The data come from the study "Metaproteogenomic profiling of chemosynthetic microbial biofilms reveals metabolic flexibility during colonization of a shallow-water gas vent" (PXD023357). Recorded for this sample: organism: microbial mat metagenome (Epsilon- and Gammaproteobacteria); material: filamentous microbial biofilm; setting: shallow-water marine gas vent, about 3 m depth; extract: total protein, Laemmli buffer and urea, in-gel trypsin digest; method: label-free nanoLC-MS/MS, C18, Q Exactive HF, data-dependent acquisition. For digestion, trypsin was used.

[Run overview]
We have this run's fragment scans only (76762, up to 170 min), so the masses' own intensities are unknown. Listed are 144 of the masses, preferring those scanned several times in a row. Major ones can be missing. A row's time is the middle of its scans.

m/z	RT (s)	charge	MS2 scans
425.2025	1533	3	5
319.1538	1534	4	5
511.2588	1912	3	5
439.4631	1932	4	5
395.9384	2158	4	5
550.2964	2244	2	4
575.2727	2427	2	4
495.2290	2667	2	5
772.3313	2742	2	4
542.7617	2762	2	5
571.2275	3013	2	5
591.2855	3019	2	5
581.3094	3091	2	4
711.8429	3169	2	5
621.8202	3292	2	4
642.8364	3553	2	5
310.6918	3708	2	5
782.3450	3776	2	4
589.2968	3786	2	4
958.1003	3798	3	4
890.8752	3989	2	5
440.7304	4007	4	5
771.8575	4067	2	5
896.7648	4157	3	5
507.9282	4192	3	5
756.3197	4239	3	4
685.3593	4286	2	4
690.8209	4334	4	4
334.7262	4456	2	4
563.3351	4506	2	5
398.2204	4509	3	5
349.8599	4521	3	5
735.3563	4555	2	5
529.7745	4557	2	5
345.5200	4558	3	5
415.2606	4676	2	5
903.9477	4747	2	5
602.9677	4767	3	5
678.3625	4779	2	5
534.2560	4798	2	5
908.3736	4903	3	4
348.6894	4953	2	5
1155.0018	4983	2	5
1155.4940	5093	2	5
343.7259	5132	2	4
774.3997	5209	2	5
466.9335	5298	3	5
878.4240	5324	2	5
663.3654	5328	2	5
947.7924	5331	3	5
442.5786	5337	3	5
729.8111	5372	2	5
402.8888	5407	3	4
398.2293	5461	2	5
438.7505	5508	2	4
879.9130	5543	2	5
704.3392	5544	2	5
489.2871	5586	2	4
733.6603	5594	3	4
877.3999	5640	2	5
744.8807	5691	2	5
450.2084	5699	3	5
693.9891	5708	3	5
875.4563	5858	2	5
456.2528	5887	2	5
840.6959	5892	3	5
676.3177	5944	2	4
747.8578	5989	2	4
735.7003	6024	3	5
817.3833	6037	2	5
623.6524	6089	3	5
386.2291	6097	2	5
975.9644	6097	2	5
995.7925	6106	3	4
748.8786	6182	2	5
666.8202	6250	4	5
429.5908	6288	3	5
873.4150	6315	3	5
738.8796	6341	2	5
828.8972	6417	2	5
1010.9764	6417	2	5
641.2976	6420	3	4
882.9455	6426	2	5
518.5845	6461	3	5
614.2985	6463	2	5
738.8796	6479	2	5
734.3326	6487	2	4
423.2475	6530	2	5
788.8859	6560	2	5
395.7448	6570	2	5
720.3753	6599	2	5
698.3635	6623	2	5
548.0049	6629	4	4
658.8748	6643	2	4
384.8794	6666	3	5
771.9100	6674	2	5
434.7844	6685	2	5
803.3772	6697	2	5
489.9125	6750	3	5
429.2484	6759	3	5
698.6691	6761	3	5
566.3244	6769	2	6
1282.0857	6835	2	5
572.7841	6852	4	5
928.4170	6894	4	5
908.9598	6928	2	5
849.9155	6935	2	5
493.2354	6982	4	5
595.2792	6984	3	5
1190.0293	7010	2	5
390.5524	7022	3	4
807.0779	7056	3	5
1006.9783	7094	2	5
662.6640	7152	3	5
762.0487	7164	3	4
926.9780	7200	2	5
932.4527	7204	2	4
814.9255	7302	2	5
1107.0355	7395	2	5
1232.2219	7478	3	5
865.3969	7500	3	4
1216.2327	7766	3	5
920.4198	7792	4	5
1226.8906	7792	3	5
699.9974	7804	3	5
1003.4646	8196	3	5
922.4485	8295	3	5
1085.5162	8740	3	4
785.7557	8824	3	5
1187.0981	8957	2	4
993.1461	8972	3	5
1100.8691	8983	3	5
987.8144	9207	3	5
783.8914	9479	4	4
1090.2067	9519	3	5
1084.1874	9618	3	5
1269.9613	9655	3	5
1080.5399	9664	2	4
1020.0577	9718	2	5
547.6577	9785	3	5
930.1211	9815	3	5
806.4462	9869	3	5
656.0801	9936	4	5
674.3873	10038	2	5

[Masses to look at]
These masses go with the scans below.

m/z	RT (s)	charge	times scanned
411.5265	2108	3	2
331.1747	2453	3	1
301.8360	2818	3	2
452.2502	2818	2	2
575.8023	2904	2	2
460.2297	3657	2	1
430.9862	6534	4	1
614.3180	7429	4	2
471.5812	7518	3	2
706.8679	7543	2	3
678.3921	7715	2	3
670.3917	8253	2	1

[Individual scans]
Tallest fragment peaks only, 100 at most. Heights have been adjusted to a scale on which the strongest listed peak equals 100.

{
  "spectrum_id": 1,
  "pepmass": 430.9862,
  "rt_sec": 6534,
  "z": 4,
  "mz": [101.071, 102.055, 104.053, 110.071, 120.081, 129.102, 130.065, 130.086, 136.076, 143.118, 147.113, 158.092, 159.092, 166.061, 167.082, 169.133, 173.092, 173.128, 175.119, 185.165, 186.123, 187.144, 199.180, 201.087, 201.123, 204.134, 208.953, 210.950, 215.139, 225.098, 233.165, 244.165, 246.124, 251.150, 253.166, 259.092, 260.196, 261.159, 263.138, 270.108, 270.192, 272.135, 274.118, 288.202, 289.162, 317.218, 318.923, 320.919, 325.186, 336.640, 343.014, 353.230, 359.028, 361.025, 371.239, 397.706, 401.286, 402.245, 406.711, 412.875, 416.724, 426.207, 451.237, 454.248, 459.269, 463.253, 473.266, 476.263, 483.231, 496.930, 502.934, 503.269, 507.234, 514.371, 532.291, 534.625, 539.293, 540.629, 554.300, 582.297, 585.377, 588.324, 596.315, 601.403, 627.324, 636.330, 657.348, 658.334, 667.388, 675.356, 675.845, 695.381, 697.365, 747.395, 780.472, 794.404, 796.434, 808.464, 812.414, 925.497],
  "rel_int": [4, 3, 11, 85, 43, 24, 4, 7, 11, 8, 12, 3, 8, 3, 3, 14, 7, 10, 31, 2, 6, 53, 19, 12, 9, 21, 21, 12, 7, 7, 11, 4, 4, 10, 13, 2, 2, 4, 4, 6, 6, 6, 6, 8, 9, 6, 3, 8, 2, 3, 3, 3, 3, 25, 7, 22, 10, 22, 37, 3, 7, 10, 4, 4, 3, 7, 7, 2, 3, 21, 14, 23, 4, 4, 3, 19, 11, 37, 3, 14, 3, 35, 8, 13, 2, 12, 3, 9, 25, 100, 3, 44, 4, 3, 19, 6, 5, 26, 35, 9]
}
Call: TLRPGDGVIHSWLNR (prob. 99%)
Assigned peaks: immonium H 110.07; y1-NH3 158.09; immonium W 159.09; y1 175.12; b3++ 186.12; a2 187.14; b2 215.14; internal-HS 225.10; internal-SW-CO 246.12; internal-IH 251.15; internal-PGD 270.11; internal-LR 270.19; y2-NH3 272.14; internal-SW 274.12; y2 289.16; b3-H2O 353.23; b3 371.24; y6-H2O++ 397.71; y3 402.25; y6++ 406.71; internal-RPGD 426.21; y7-H2O++ 454.25; y7++ 463.25; y13+++ 502.93; y13+++ iso1 503.27; y9-H2O++ 532.29; y14+++ 540.63; y4 588.32; y11++ 627.32; y5-H2O 657.35; y5-NH3 658.33; y5 675.36; y12++ 675.85; b7 697.37; y6-H2O 794.40; b8 796.43; y6 812.41; y7 925.50

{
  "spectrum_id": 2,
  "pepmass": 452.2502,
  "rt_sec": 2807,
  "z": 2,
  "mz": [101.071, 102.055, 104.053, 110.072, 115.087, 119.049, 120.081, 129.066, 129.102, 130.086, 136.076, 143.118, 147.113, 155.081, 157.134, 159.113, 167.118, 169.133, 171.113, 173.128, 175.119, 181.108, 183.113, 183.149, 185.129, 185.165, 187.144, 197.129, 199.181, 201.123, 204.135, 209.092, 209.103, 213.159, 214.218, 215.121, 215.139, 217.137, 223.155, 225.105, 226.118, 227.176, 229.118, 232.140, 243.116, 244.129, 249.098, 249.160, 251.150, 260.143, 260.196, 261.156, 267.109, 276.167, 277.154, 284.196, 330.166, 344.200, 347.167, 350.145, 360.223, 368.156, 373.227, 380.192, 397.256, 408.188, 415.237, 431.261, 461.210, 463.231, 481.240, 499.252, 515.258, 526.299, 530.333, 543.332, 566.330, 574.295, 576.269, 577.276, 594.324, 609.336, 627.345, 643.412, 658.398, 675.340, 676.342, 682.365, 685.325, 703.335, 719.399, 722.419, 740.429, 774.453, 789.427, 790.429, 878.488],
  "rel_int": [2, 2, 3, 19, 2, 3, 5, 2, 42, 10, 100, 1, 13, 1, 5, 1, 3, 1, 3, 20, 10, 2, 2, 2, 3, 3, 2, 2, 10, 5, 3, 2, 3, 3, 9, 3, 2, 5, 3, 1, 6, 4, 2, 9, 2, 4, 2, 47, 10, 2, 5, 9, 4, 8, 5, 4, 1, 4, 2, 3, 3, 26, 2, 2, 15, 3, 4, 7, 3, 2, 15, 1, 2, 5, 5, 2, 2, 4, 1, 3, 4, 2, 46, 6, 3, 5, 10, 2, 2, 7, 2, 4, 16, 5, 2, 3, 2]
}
Call: YLTEHLK (prob. 99%)
Assigned peaks: immonium E 102.06; immonium H 110.07; y1-H2O 129.10; y1-NH3 130.09; immonium Y 136.08; y1 147.11; internal-LT-CO 187.14; internal-LT-H2O 197.13; internal-LT 215.14; internal-HL-CO 223.16; internal-EH-H2O 249.10; a2 249.16; internal-HL 251.15; y2 260.20; internal-EH 267.11; b2 277.15; internal-TEH-H2O 350.15; internal-TEH 368.16; internal-EHL 380.19; y3 397.26; internal-LTEH 481.24; y4 526.30; y5-H2O 609.34; y5 627.35; y6-H2O 722.42; y6 740.43

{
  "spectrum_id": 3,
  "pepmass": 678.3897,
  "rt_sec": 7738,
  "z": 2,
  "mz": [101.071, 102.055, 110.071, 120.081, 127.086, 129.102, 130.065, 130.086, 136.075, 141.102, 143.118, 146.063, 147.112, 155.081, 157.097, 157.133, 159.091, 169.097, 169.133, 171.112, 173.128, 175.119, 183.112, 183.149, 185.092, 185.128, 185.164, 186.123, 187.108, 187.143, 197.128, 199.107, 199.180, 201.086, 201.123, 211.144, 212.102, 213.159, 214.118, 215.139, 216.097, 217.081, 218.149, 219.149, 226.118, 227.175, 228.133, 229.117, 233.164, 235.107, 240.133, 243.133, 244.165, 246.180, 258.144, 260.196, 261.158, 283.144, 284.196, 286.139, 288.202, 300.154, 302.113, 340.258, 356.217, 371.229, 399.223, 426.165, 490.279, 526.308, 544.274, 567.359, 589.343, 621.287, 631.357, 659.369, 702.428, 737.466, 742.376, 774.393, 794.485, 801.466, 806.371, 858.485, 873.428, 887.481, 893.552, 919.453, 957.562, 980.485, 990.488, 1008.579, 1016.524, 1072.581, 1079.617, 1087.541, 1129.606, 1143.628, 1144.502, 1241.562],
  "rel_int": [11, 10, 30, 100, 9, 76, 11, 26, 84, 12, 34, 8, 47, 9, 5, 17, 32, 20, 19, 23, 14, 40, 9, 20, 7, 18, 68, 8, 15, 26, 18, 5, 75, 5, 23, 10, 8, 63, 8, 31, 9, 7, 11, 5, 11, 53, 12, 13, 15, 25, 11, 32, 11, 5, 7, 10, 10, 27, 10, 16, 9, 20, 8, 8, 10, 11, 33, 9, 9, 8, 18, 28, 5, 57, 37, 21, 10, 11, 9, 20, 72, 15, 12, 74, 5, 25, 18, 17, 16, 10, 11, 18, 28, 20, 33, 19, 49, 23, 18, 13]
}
Call: VLADVGGLPM[+15.9949]VIR (prob. 98%)
Assigned peaks: y1 175.12; a2 185.16; b2 213.16; b3 284.20; y2 288.20; a4 371.23; b4 399.22; y5-CH4SO 567.36; y5 631.36; y7-CH4SO 737.47; y8-CH4SO 794.49; y7 801.47; y8 858.49; y9-CH4SO 893.55; y9 957.56; y10-CH4SO 1008.58; y10 1072.58; y11-CH4SO 1079.62; y11 1143.63

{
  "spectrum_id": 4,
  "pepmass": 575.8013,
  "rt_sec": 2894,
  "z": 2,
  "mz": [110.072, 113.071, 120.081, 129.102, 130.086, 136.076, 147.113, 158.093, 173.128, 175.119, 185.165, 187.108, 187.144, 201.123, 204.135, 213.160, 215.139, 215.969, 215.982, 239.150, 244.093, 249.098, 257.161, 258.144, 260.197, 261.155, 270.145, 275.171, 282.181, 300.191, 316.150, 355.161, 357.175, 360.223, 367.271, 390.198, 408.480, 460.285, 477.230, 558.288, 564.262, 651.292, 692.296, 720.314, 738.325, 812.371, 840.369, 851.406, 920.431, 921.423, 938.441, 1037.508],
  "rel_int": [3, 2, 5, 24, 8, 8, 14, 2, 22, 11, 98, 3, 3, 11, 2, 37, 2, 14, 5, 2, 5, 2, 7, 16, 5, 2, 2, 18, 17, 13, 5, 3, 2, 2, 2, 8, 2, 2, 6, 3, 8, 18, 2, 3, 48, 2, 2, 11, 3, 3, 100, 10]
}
Call: IVSLSSSSDQK (prob. 99%)
Assigned peaks: y1-H2O 129.10; y1-NH3 130.09; y1 147.11; internal-SL-CO 173.13; a2 185.17; internal-VS 187.11; internal-SL 201.12; b2 213.16; internal-DQ 244.09; y2-H2O 257.16; y2-NH3 258.14; y2 275.17; b3-H2O 282.18; b3 300.19; y3 390.20; y4 477.23; y5 564.26; y6 651.29; y7-H2O 720.31; y7 738.33; y8 851.41; y9-H2O 920.43; y9-NH3 921.42; y9 938.44; y10 1037.51

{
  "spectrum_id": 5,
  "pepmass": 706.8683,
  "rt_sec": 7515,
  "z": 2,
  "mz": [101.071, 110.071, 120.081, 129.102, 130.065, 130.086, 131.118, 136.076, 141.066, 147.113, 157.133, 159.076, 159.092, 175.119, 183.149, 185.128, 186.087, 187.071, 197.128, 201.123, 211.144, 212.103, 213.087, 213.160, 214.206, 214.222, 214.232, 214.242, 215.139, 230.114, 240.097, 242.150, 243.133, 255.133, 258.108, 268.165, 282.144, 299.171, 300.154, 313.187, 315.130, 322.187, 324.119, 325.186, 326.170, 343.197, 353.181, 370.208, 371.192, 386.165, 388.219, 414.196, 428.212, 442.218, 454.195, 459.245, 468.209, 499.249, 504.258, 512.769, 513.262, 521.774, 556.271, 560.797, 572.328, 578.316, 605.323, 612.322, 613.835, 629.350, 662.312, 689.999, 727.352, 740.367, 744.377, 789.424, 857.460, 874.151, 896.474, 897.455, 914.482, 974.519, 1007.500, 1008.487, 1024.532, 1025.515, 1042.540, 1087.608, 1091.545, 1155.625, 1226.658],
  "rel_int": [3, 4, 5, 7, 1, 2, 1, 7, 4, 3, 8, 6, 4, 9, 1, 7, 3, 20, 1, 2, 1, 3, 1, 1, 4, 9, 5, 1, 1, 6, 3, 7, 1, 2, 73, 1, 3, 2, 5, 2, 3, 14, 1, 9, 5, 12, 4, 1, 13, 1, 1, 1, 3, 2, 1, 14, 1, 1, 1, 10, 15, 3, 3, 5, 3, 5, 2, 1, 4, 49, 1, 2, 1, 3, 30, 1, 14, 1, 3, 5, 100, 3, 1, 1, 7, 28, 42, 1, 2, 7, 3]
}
Call: ADALQGLDGLHFR (prob. 99%)
Assigned peaks: immonium Q 101.07; immonium H 110.07; immonium F 120.08; internal-AL-CO 157.13; a2 159.08; y1 175.12; internal-AL 185.13; internal-QG 186.09; b2 187.07; a3 230.11; b3-H2O 240.10; internal-LQ 242.15; b3 258.11; internal-LQG 299.17; internal-DAL 300.15; internal-ALQ 313.19; y2 322.19; a4 343.20; b4-H2O 353.18; internal-ALQG 370.21; b4 371.19; internal-QGLD 414.20; internal-DALQ 428.21; y3-NH3 442.22; y3 459.25; b5 499.25; y9-H2O++ 512.77; y9-NH3++ 513.26; y9++ 521.77; b6 556.27; y4 572.33; y10++ 578.32; y11-NH3++ 605.32; y5-NH3 612.32; y11++ 613.84; y5 629.35; y6-NH3 727.35; y6 744.38; y7 857.46; y8-H2O 896.47; y8-NH3 897.46; y8 914.48; y9-H2O 1024.53; y9-NH3 1025.52; y9 1042.54; b11 1091.55; y10 1155.63; y11 1226.66

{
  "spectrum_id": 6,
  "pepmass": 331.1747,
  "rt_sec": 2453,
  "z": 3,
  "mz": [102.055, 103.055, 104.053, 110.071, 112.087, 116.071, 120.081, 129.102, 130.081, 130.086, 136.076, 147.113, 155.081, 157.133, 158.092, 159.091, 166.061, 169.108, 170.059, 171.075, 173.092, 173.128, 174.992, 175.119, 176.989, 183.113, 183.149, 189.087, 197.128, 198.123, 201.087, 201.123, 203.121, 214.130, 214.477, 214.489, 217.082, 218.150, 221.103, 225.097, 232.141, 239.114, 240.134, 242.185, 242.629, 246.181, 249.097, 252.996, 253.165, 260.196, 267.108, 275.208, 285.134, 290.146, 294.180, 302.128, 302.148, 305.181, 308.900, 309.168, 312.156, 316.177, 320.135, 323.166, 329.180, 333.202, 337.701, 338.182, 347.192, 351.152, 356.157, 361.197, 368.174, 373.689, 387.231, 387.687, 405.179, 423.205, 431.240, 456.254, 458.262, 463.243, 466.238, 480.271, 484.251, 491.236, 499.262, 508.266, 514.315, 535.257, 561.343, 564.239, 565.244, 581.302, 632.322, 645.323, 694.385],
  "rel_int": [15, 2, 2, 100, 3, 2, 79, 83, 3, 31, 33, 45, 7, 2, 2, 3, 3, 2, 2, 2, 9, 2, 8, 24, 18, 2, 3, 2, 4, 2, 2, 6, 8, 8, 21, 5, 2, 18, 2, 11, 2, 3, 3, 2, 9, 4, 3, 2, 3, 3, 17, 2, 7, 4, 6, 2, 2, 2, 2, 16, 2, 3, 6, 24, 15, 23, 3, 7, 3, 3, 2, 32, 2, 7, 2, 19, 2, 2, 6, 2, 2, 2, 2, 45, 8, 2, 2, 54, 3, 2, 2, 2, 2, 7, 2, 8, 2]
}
Call: RGFFHEAK (prob. 99%)
Assigned peaks: immonium E 102.06; immonium H 110.07; immonium R-NH3 112.09; immonium F 120.08; y1-H2O 129.10; y1-NH3 130.09; y1 147.11; internal-EA-CO 173.09; internal-EA 201.09; y2-NH3 201.12; b2 214.13; y2 218.15; internal-HE-CO 239.11; y4++ 242.63; internal-HE-H2O 249.10; internal-HE 267.11; internal-FH 285.13; b5++ 323.17; y3-H2O 329.18; a3 333.20; y3 347.19; b3 361.20; b6++ 387.69; b7++ 423.21; y4-H2O 466.24; a4 480.27; y4 484.25; b4-NH3 491.24; b4 508.27; b5 645.32

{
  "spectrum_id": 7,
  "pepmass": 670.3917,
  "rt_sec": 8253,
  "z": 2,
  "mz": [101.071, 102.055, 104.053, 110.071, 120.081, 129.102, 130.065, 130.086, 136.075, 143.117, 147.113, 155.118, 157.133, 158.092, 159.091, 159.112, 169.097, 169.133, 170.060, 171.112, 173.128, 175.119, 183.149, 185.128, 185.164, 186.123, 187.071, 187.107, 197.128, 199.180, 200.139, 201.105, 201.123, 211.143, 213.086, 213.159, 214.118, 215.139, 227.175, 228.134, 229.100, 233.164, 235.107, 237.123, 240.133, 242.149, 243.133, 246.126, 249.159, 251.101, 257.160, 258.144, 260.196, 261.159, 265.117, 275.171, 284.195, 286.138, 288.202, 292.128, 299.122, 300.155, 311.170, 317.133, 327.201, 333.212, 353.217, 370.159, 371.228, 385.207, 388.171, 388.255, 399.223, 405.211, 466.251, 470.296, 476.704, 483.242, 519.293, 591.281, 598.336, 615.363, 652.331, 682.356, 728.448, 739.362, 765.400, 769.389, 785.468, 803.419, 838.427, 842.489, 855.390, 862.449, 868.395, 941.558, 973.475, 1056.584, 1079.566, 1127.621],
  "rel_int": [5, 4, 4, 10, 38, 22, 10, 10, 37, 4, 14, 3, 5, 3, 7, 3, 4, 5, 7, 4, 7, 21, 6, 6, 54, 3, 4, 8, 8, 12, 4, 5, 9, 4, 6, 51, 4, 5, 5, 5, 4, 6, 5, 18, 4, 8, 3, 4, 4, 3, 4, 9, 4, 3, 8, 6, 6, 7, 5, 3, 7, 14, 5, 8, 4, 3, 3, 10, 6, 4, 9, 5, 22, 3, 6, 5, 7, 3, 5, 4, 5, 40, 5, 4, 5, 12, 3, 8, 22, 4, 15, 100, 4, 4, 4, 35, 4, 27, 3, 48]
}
Compared with scan 3, the neutral mass is about 16.00 Da lighter. The peaks in common include scan 3's b2, b3, b4, y1 and y2. Shifted by that mass: that scan's y5 to 615.36, y7 to 785.47, y8 to 842.49, y9 to 941.56, y10 to 1056.58.
Call: VLADVGGLPMVIR (prob. 99%)
Assigned peaks: immonium M 104.05; internal-GL-CO 143.12; internal-LA-CO 157.13; y1-NH3 158.09; internal-GL 171.11; y1 175.12; internal-LP-CO 183.15; internal-LA 185.13; a2 185.16; internal-AD 187.07; internal-PM-CO 201.11; internal-LP 211.14; b2 213.16; internal-VGG 214.12; internal-GGL 228.13; internal-PM 229.10; b3 284.20; internal-ADV 286.14; y2 288.20; internal-LAD 300.16; internal-VGGL 327.20; a4 371.23; b4 399.22; y5-NH3 598.34; y5 615.36; y6 728.45; y7 785.47; y8 842.49; y9 941.56; y10 1056.58; y11 1127.62

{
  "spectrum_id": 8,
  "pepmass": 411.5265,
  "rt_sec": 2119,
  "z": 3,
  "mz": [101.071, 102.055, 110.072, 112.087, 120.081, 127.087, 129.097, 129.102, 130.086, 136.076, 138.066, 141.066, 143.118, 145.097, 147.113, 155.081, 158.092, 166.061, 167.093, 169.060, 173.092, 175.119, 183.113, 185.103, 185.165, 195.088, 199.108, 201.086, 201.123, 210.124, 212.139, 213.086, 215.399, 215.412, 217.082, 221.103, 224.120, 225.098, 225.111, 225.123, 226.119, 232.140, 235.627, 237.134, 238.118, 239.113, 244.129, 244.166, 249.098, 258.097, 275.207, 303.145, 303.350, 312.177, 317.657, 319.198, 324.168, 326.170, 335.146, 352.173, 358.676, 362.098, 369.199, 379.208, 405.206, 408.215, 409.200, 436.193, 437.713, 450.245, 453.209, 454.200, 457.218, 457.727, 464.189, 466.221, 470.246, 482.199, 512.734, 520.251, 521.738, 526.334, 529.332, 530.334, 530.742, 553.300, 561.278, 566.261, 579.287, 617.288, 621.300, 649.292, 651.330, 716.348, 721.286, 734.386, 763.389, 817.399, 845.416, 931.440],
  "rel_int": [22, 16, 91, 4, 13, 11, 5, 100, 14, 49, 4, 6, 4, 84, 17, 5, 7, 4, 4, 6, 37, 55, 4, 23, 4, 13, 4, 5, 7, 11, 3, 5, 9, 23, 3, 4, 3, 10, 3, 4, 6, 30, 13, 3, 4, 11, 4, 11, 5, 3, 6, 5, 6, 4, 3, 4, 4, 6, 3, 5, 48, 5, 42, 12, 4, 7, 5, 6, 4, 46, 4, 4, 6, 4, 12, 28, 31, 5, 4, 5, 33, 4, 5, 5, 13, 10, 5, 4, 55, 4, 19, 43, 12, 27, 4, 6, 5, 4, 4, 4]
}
Call: TAEGGTHEAGFR (prob. 99%)
Assigned peaks: immonium E 102.06; immonium H 110.07; immonium R-NH3 112.09; immonium F 120.08; a2 145.10; b2-H2O 155.08; y1-NH3 158.09; b2 173.09; y1 175.12; internal-AE 201.09; internal-TH-H2O 221.10; internal-TH 239.11; y6++ 358.68; y3 379.21; y7++ 409.20; y8++ 437.71; y4 450.25; y9-H2O++ 457.22; y9++ 466.22; y10-H2O++ 521.74; y10++ 530.74; y5-H2O 561.28; y11++ 566.26; y5 579.29; y6 716.35; y7 817.40; y9 931.44

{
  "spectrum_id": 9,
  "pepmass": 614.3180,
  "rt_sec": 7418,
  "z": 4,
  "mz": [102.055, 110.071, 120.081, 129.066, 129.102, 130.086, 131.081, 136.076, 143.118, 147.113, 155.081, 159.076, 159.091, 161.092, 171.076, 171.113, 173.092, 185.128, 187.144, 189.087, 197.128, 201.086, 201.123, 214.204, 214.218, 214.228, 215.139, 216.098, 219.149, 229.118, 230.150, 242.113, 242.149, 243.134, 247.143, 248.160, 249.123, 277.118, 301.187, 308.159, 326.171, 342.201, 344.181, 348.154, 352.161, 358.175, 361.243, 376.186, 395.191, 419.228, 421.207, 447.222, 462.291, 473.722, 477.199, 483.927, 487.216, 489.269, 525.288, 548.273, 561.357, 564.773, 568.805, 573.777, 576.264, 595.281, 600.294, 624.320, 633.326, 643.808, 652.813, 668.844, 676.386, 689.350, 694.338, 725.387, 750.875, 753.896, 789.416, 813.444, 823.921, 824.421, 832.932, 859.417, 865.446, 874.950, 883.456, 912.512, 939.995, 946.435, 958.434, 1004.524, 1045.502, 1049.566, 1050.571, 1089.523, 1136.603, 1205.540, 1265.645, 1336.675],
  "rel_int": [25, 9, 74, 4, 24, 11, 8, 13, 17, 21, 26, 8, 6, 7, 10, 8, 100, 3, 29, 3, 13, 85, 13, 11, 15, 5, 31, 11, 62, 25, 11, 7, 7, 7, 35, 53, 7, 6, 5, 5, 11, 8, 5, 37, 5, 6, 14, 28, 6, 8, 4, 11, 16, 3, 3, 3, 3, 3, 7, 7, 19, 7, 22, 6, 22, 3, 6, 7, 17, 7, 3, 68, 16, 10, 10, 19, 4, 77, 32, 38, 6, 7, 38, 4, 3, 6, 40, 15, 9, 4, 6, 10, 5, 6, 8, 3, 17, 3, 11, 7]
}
Call: AEFVEITSAGLAESHVHDVTITK (prob. 99%)
Assigned peaks: immonium E 102.06; immonium H 110.07; immonium F 120.08; internal-AG 129.07; y1-H2O 129.10; y1-NH3 130.09; internal-SA-CO 131.08; internal-GL-CO 143.12; y1 147.11; internal-SA 159.08; internal-TS-CO 161.09; internal-TS-H2O 171.08; internal-GL 171.11; a2 173.09; internal-LA 185.13; internal-IT-CO 187.14; internal-TS 189.09; internal-IT-H2O 197.13; b2 201.09; internal-VT 201.12; internal-IT 215.14; internal-SAG 216.10; internal-FV-CO 219.15; internal-VE 229.12; y2-H2O 230.15; internal-AGL 242.15; internal-EI 243.13; internal-FV 247.14; y2 248.16; internal-EF-CO 249.12; internal-EF 277.12; internal-EIT-H2O 326.17; internal-VEI 342.20; internal-EIT 344.18; b3 348.15; internal-VHD 352.16; internal-EFV-H2O 358.18; y3 361.24; internal-EFV 376.19; a4 419.23; b4 447.22; y4 462.29; y13+++ 483.93; internal-FVEI 489.27; y9++ 525.29; a5 548.27; y5 561.36; y10++ 568.81; b5 576.26; y11-H2O++ 624.32; y11++ 633.33; y12++ 668.84; y6 676.39; b6 689.35; y13++ 725.39; y14++ 753.90; y15++ 789.42; y7 813.44; y16-H2O++ 823.92; y16-NH3++ 824.42; y16++ 832.93; b8-H2O 859.42; y17-NH3++ 874.95; y17++ 883.46; y8 912.51; y18++ 940.00; y19++ 1004.52; y9 1049.57; y10 1136.60; y11 1265.65; y12 1336.68

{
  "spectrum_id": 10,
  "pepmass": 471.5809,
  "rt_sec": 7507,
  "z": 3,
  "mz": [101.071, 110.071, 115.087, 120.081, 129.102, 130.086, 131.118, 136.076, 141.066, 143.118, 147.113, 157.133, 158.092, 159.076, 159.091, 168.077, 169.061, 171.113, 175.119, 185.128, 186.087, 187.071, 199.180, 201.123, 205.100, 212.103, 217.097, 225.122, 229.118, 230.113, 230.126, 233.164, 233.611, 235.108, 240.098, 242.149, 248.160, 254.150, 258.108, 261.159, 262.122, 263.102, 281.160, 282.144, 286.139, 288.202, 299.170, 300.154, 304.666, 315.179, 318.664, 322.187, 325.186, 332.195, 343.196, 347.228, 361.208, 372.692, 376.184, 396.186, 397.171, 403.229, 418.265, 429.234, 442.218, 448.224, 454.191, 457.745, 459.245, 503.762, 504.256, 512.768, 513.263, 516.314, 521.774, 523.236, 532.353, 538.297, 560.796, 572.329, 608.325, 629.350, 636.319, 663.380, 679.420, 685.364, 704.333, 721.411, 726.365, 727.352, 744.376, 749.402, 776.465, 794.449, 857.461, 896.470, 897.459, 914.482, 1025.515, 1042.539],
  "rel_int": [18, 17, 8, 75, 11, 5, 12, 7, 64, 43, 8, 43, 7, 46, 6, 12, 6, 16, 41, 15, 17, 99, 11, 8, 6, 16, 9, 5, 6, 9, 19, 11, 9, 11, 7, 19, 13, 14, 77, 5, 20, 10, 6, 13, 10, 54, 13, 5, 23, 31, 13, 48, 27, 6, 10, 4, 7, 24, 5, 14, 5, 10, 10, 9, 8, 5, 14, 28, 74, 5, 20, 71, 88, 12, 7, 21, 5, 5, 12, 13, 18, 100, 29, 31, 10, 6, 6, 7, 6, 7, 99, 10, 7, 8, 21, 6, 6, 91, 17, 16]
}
The same neutral mass as scan 5, in a different charge state and at about the same time. Shared peaks include that scan's y3, y4, y5, y6, y7, y8, y9 and y9++.
Call: ADALQGLDGLHFR (prob. 99%)
Assigned peaks: immonium Q 101.07; immonium H 110.07; immonium F 120.08; internal-GL-CO 143.12; internal-AL-CO 157.13; y1-NH3 158.09; a2 159.08; b2-H2O 169.06; internal-GL 171.11; y1 175.12; internal-AL 185.13; internal-QG 186.09; b2 187.07; internal-LD-CO 201.12; internal-LD 229.12; a3 230.11; y3++ 230.13; b3-H2O 240.10; internal-LQ 242.15; b3 258.11; internal-GLD 286.14; internal-LQG 299.17; internal-DAL 300.15; y5++ 315.18; y2 322.19; y6++ 372.69; y7++ 429.23; y3-NH3 442.22; y8++ 457.75; y3 459.25; y9-H2O++ 512.77; y9-NH3++ 513.26; y9++ 521.77; y4 572.33; y5 629.35; y6-H2O 726.37; y6-NH3 727.35; y6 744.38; y7 857.46; y8-H2O 896.47; y8-NH3 897.46; y8 914.48; y9-NH3 1025.52; y9 1042.54
Further peaks fit a co-eluting peptide: RDHGGLIFIDLR, charge 3, m/z 471.27; its peaks: y2 288.20; y3 403.23; y4 516.31; b5 523.24; b6 636.32; y5 663.38; b7 749.40; y6 776.47

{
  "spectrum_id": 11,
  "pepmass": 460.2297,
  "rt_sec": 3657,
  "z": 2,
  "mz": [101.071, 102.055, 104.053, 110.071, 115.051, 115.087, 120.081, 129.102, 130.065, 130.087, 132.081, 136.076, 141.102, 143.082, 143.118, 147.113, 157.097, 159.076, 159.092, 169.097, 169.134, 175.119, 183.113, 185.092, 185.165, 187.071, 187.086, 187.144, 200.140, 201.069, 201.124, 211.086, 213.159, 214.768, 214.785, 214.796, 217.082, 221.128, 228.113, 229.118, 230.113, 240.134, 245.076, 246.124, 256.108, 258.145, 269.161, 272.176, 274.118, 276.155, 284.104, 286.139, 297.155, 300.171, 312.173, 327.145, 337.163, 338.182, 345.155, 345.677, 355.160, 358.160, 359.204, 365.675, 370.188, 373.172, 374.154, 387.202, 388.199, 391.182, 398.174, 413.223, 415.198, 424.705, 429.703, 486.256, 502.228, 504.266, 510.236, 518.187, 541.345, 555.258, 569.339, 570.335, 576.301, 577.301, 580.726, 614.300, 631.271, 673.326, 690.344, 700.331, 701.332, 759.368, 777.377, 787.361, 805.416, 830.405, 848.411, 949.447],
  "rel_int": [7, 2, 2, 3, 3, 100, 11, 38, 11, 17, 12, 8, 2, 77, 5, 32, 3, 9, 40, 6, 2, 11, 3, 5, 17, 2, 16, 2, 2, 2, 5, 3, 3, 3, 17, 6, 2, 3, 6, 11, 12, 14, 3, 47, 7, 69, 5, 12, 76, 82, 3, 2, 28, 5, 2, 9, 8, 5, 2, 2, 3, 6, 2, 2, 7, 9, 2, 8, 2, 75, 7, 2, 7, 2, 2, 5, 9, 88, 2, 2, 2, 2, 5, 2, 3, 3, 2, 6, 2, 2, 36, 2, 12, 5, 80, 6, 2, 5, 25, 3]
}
Call: AASWIDEK (prob. 99%)
Assigned peaks: immonium E 102.06; a2 115.09; y1-H2O 129.10; y1-NH3 130.09; b2 143.08; y1 147.11; internal-AS 159.08; immonium W 159.09; internal-ID-CO 201.12; internal-DE-CO 217.08; internal-ID 229.12; b3 230.11; internal-DE 245.08; internal-SW-CO 246.12; internal-SW-H2O 256.11; y2-H2O 258.15; internal-WI-CO 272.18; internal-SW 274.12; y2 276.16; internal-WI 300.17; internal-ASW-H2O 327.15; y5-NH3++ 337.16; internal-ASW 345.16; y5++ 345.68; internal-IDE 358.16; y3-H2O 373.17; y3-NH3 374.15; internal-SWI 387.20; y3 391.18; internal-WID 415.20; y4-H2O 486.26; internal-SWID 502.23; y4 504.27; y5 690.34; y6-H2O 759.37; y6 777.38; y7-H2O 830.41; y7 848.41
Further peaks fit a co-eluting peptide: VIMSTFSSNTHR, charge 3, m/z 460.56; its peaks: y1 175.12; b2 213.16; y3 413.22; y5 614.30; y6 701.33; y8 949.45

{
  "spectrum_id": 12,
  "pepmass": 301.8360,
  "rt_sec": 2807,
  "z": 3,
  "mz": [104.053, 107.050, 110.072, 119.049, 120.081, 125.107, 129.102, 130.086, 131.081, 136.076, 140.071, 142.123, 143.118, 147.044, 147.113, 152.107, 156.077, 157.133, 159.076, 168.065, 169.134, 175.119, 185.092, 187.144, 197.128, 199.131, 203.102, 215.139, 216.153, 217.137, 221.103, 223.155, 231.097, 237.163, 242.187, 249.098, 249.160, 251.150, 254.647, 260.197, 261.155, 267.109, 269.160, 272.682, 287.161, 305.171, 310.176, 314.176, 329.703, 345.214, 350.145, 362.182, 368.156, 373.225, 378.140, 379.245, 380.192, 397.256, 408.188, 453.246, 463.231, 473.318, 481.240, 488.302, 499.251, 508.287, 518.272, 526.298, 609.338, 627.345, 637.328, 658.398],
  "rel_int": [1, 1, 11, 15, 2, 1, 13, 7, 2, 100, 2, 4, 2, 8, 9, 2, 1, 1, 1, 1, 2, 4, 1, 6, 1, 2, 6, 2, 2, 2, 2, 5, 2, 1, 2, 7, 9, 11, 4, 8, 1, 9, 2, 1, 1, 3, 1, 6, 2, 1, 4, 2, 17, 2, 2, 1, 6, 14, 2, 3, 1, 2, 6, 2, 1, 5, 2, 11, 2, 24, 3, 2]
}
Same neutral mass as scan 2, in a different charge state and at about the same time. Shared peaks include that scan's y1, y2, y3, y4 and y5.
Call: YLTEHLK (prob. 99%)
Assigned peaks: immonium H 110.07; y1-H2O 129.10; y1-NH3 130.09; immonium Y 136.08; y1 147.11; internal-LT-CO 187.14; internal-LT-H2O 197.13; y3++ 199.13; internal-TE-CO 203.10; internal-LT 215.14; internal-HL-CO 223.16; internal-TE 231.10; y2-H2O 242.19; internal-EH-H2O 249.10; a2 249.16; internal-HL 251.15; y4-H2O++ 254.65; y2 260.20; internal-EH 267.11; y5-H2O++ 305.17; y5++ 314.18; internal-TEH-H2O 350.15; internal-EHL-H2O 362.18; internal-TEH 368.16; y3-H2O 379.25; internal-EHL 380.19; y3 397.26; internal-LTEH 481.24; y4-H2O 508.29; y4 526.30; y5-H2O 609.34; y5 627.35

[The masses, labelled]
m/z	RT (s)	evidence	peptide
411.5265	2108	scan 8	TAEGGTHEAGFR
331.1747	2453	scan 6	RGFFHEAK
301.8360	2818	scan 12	YLTEHLK
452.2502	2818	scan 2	YLTEHLK
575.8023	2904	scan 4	IVSLSSSSDQK
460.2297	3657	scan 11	AASWIDEK
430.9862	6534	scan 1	TLRPGDGVIHSWLNR
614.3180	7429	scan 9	AEFVEITSAGLAESHVHDVTITK
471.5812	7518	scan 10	ADALQGLDGLHFR
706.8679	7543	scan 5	ADALQGLDGLHFR
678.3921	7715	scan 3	VLADVGGLPM[+15.9949]VIR
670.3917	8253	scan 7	VLADVGGLPMVIR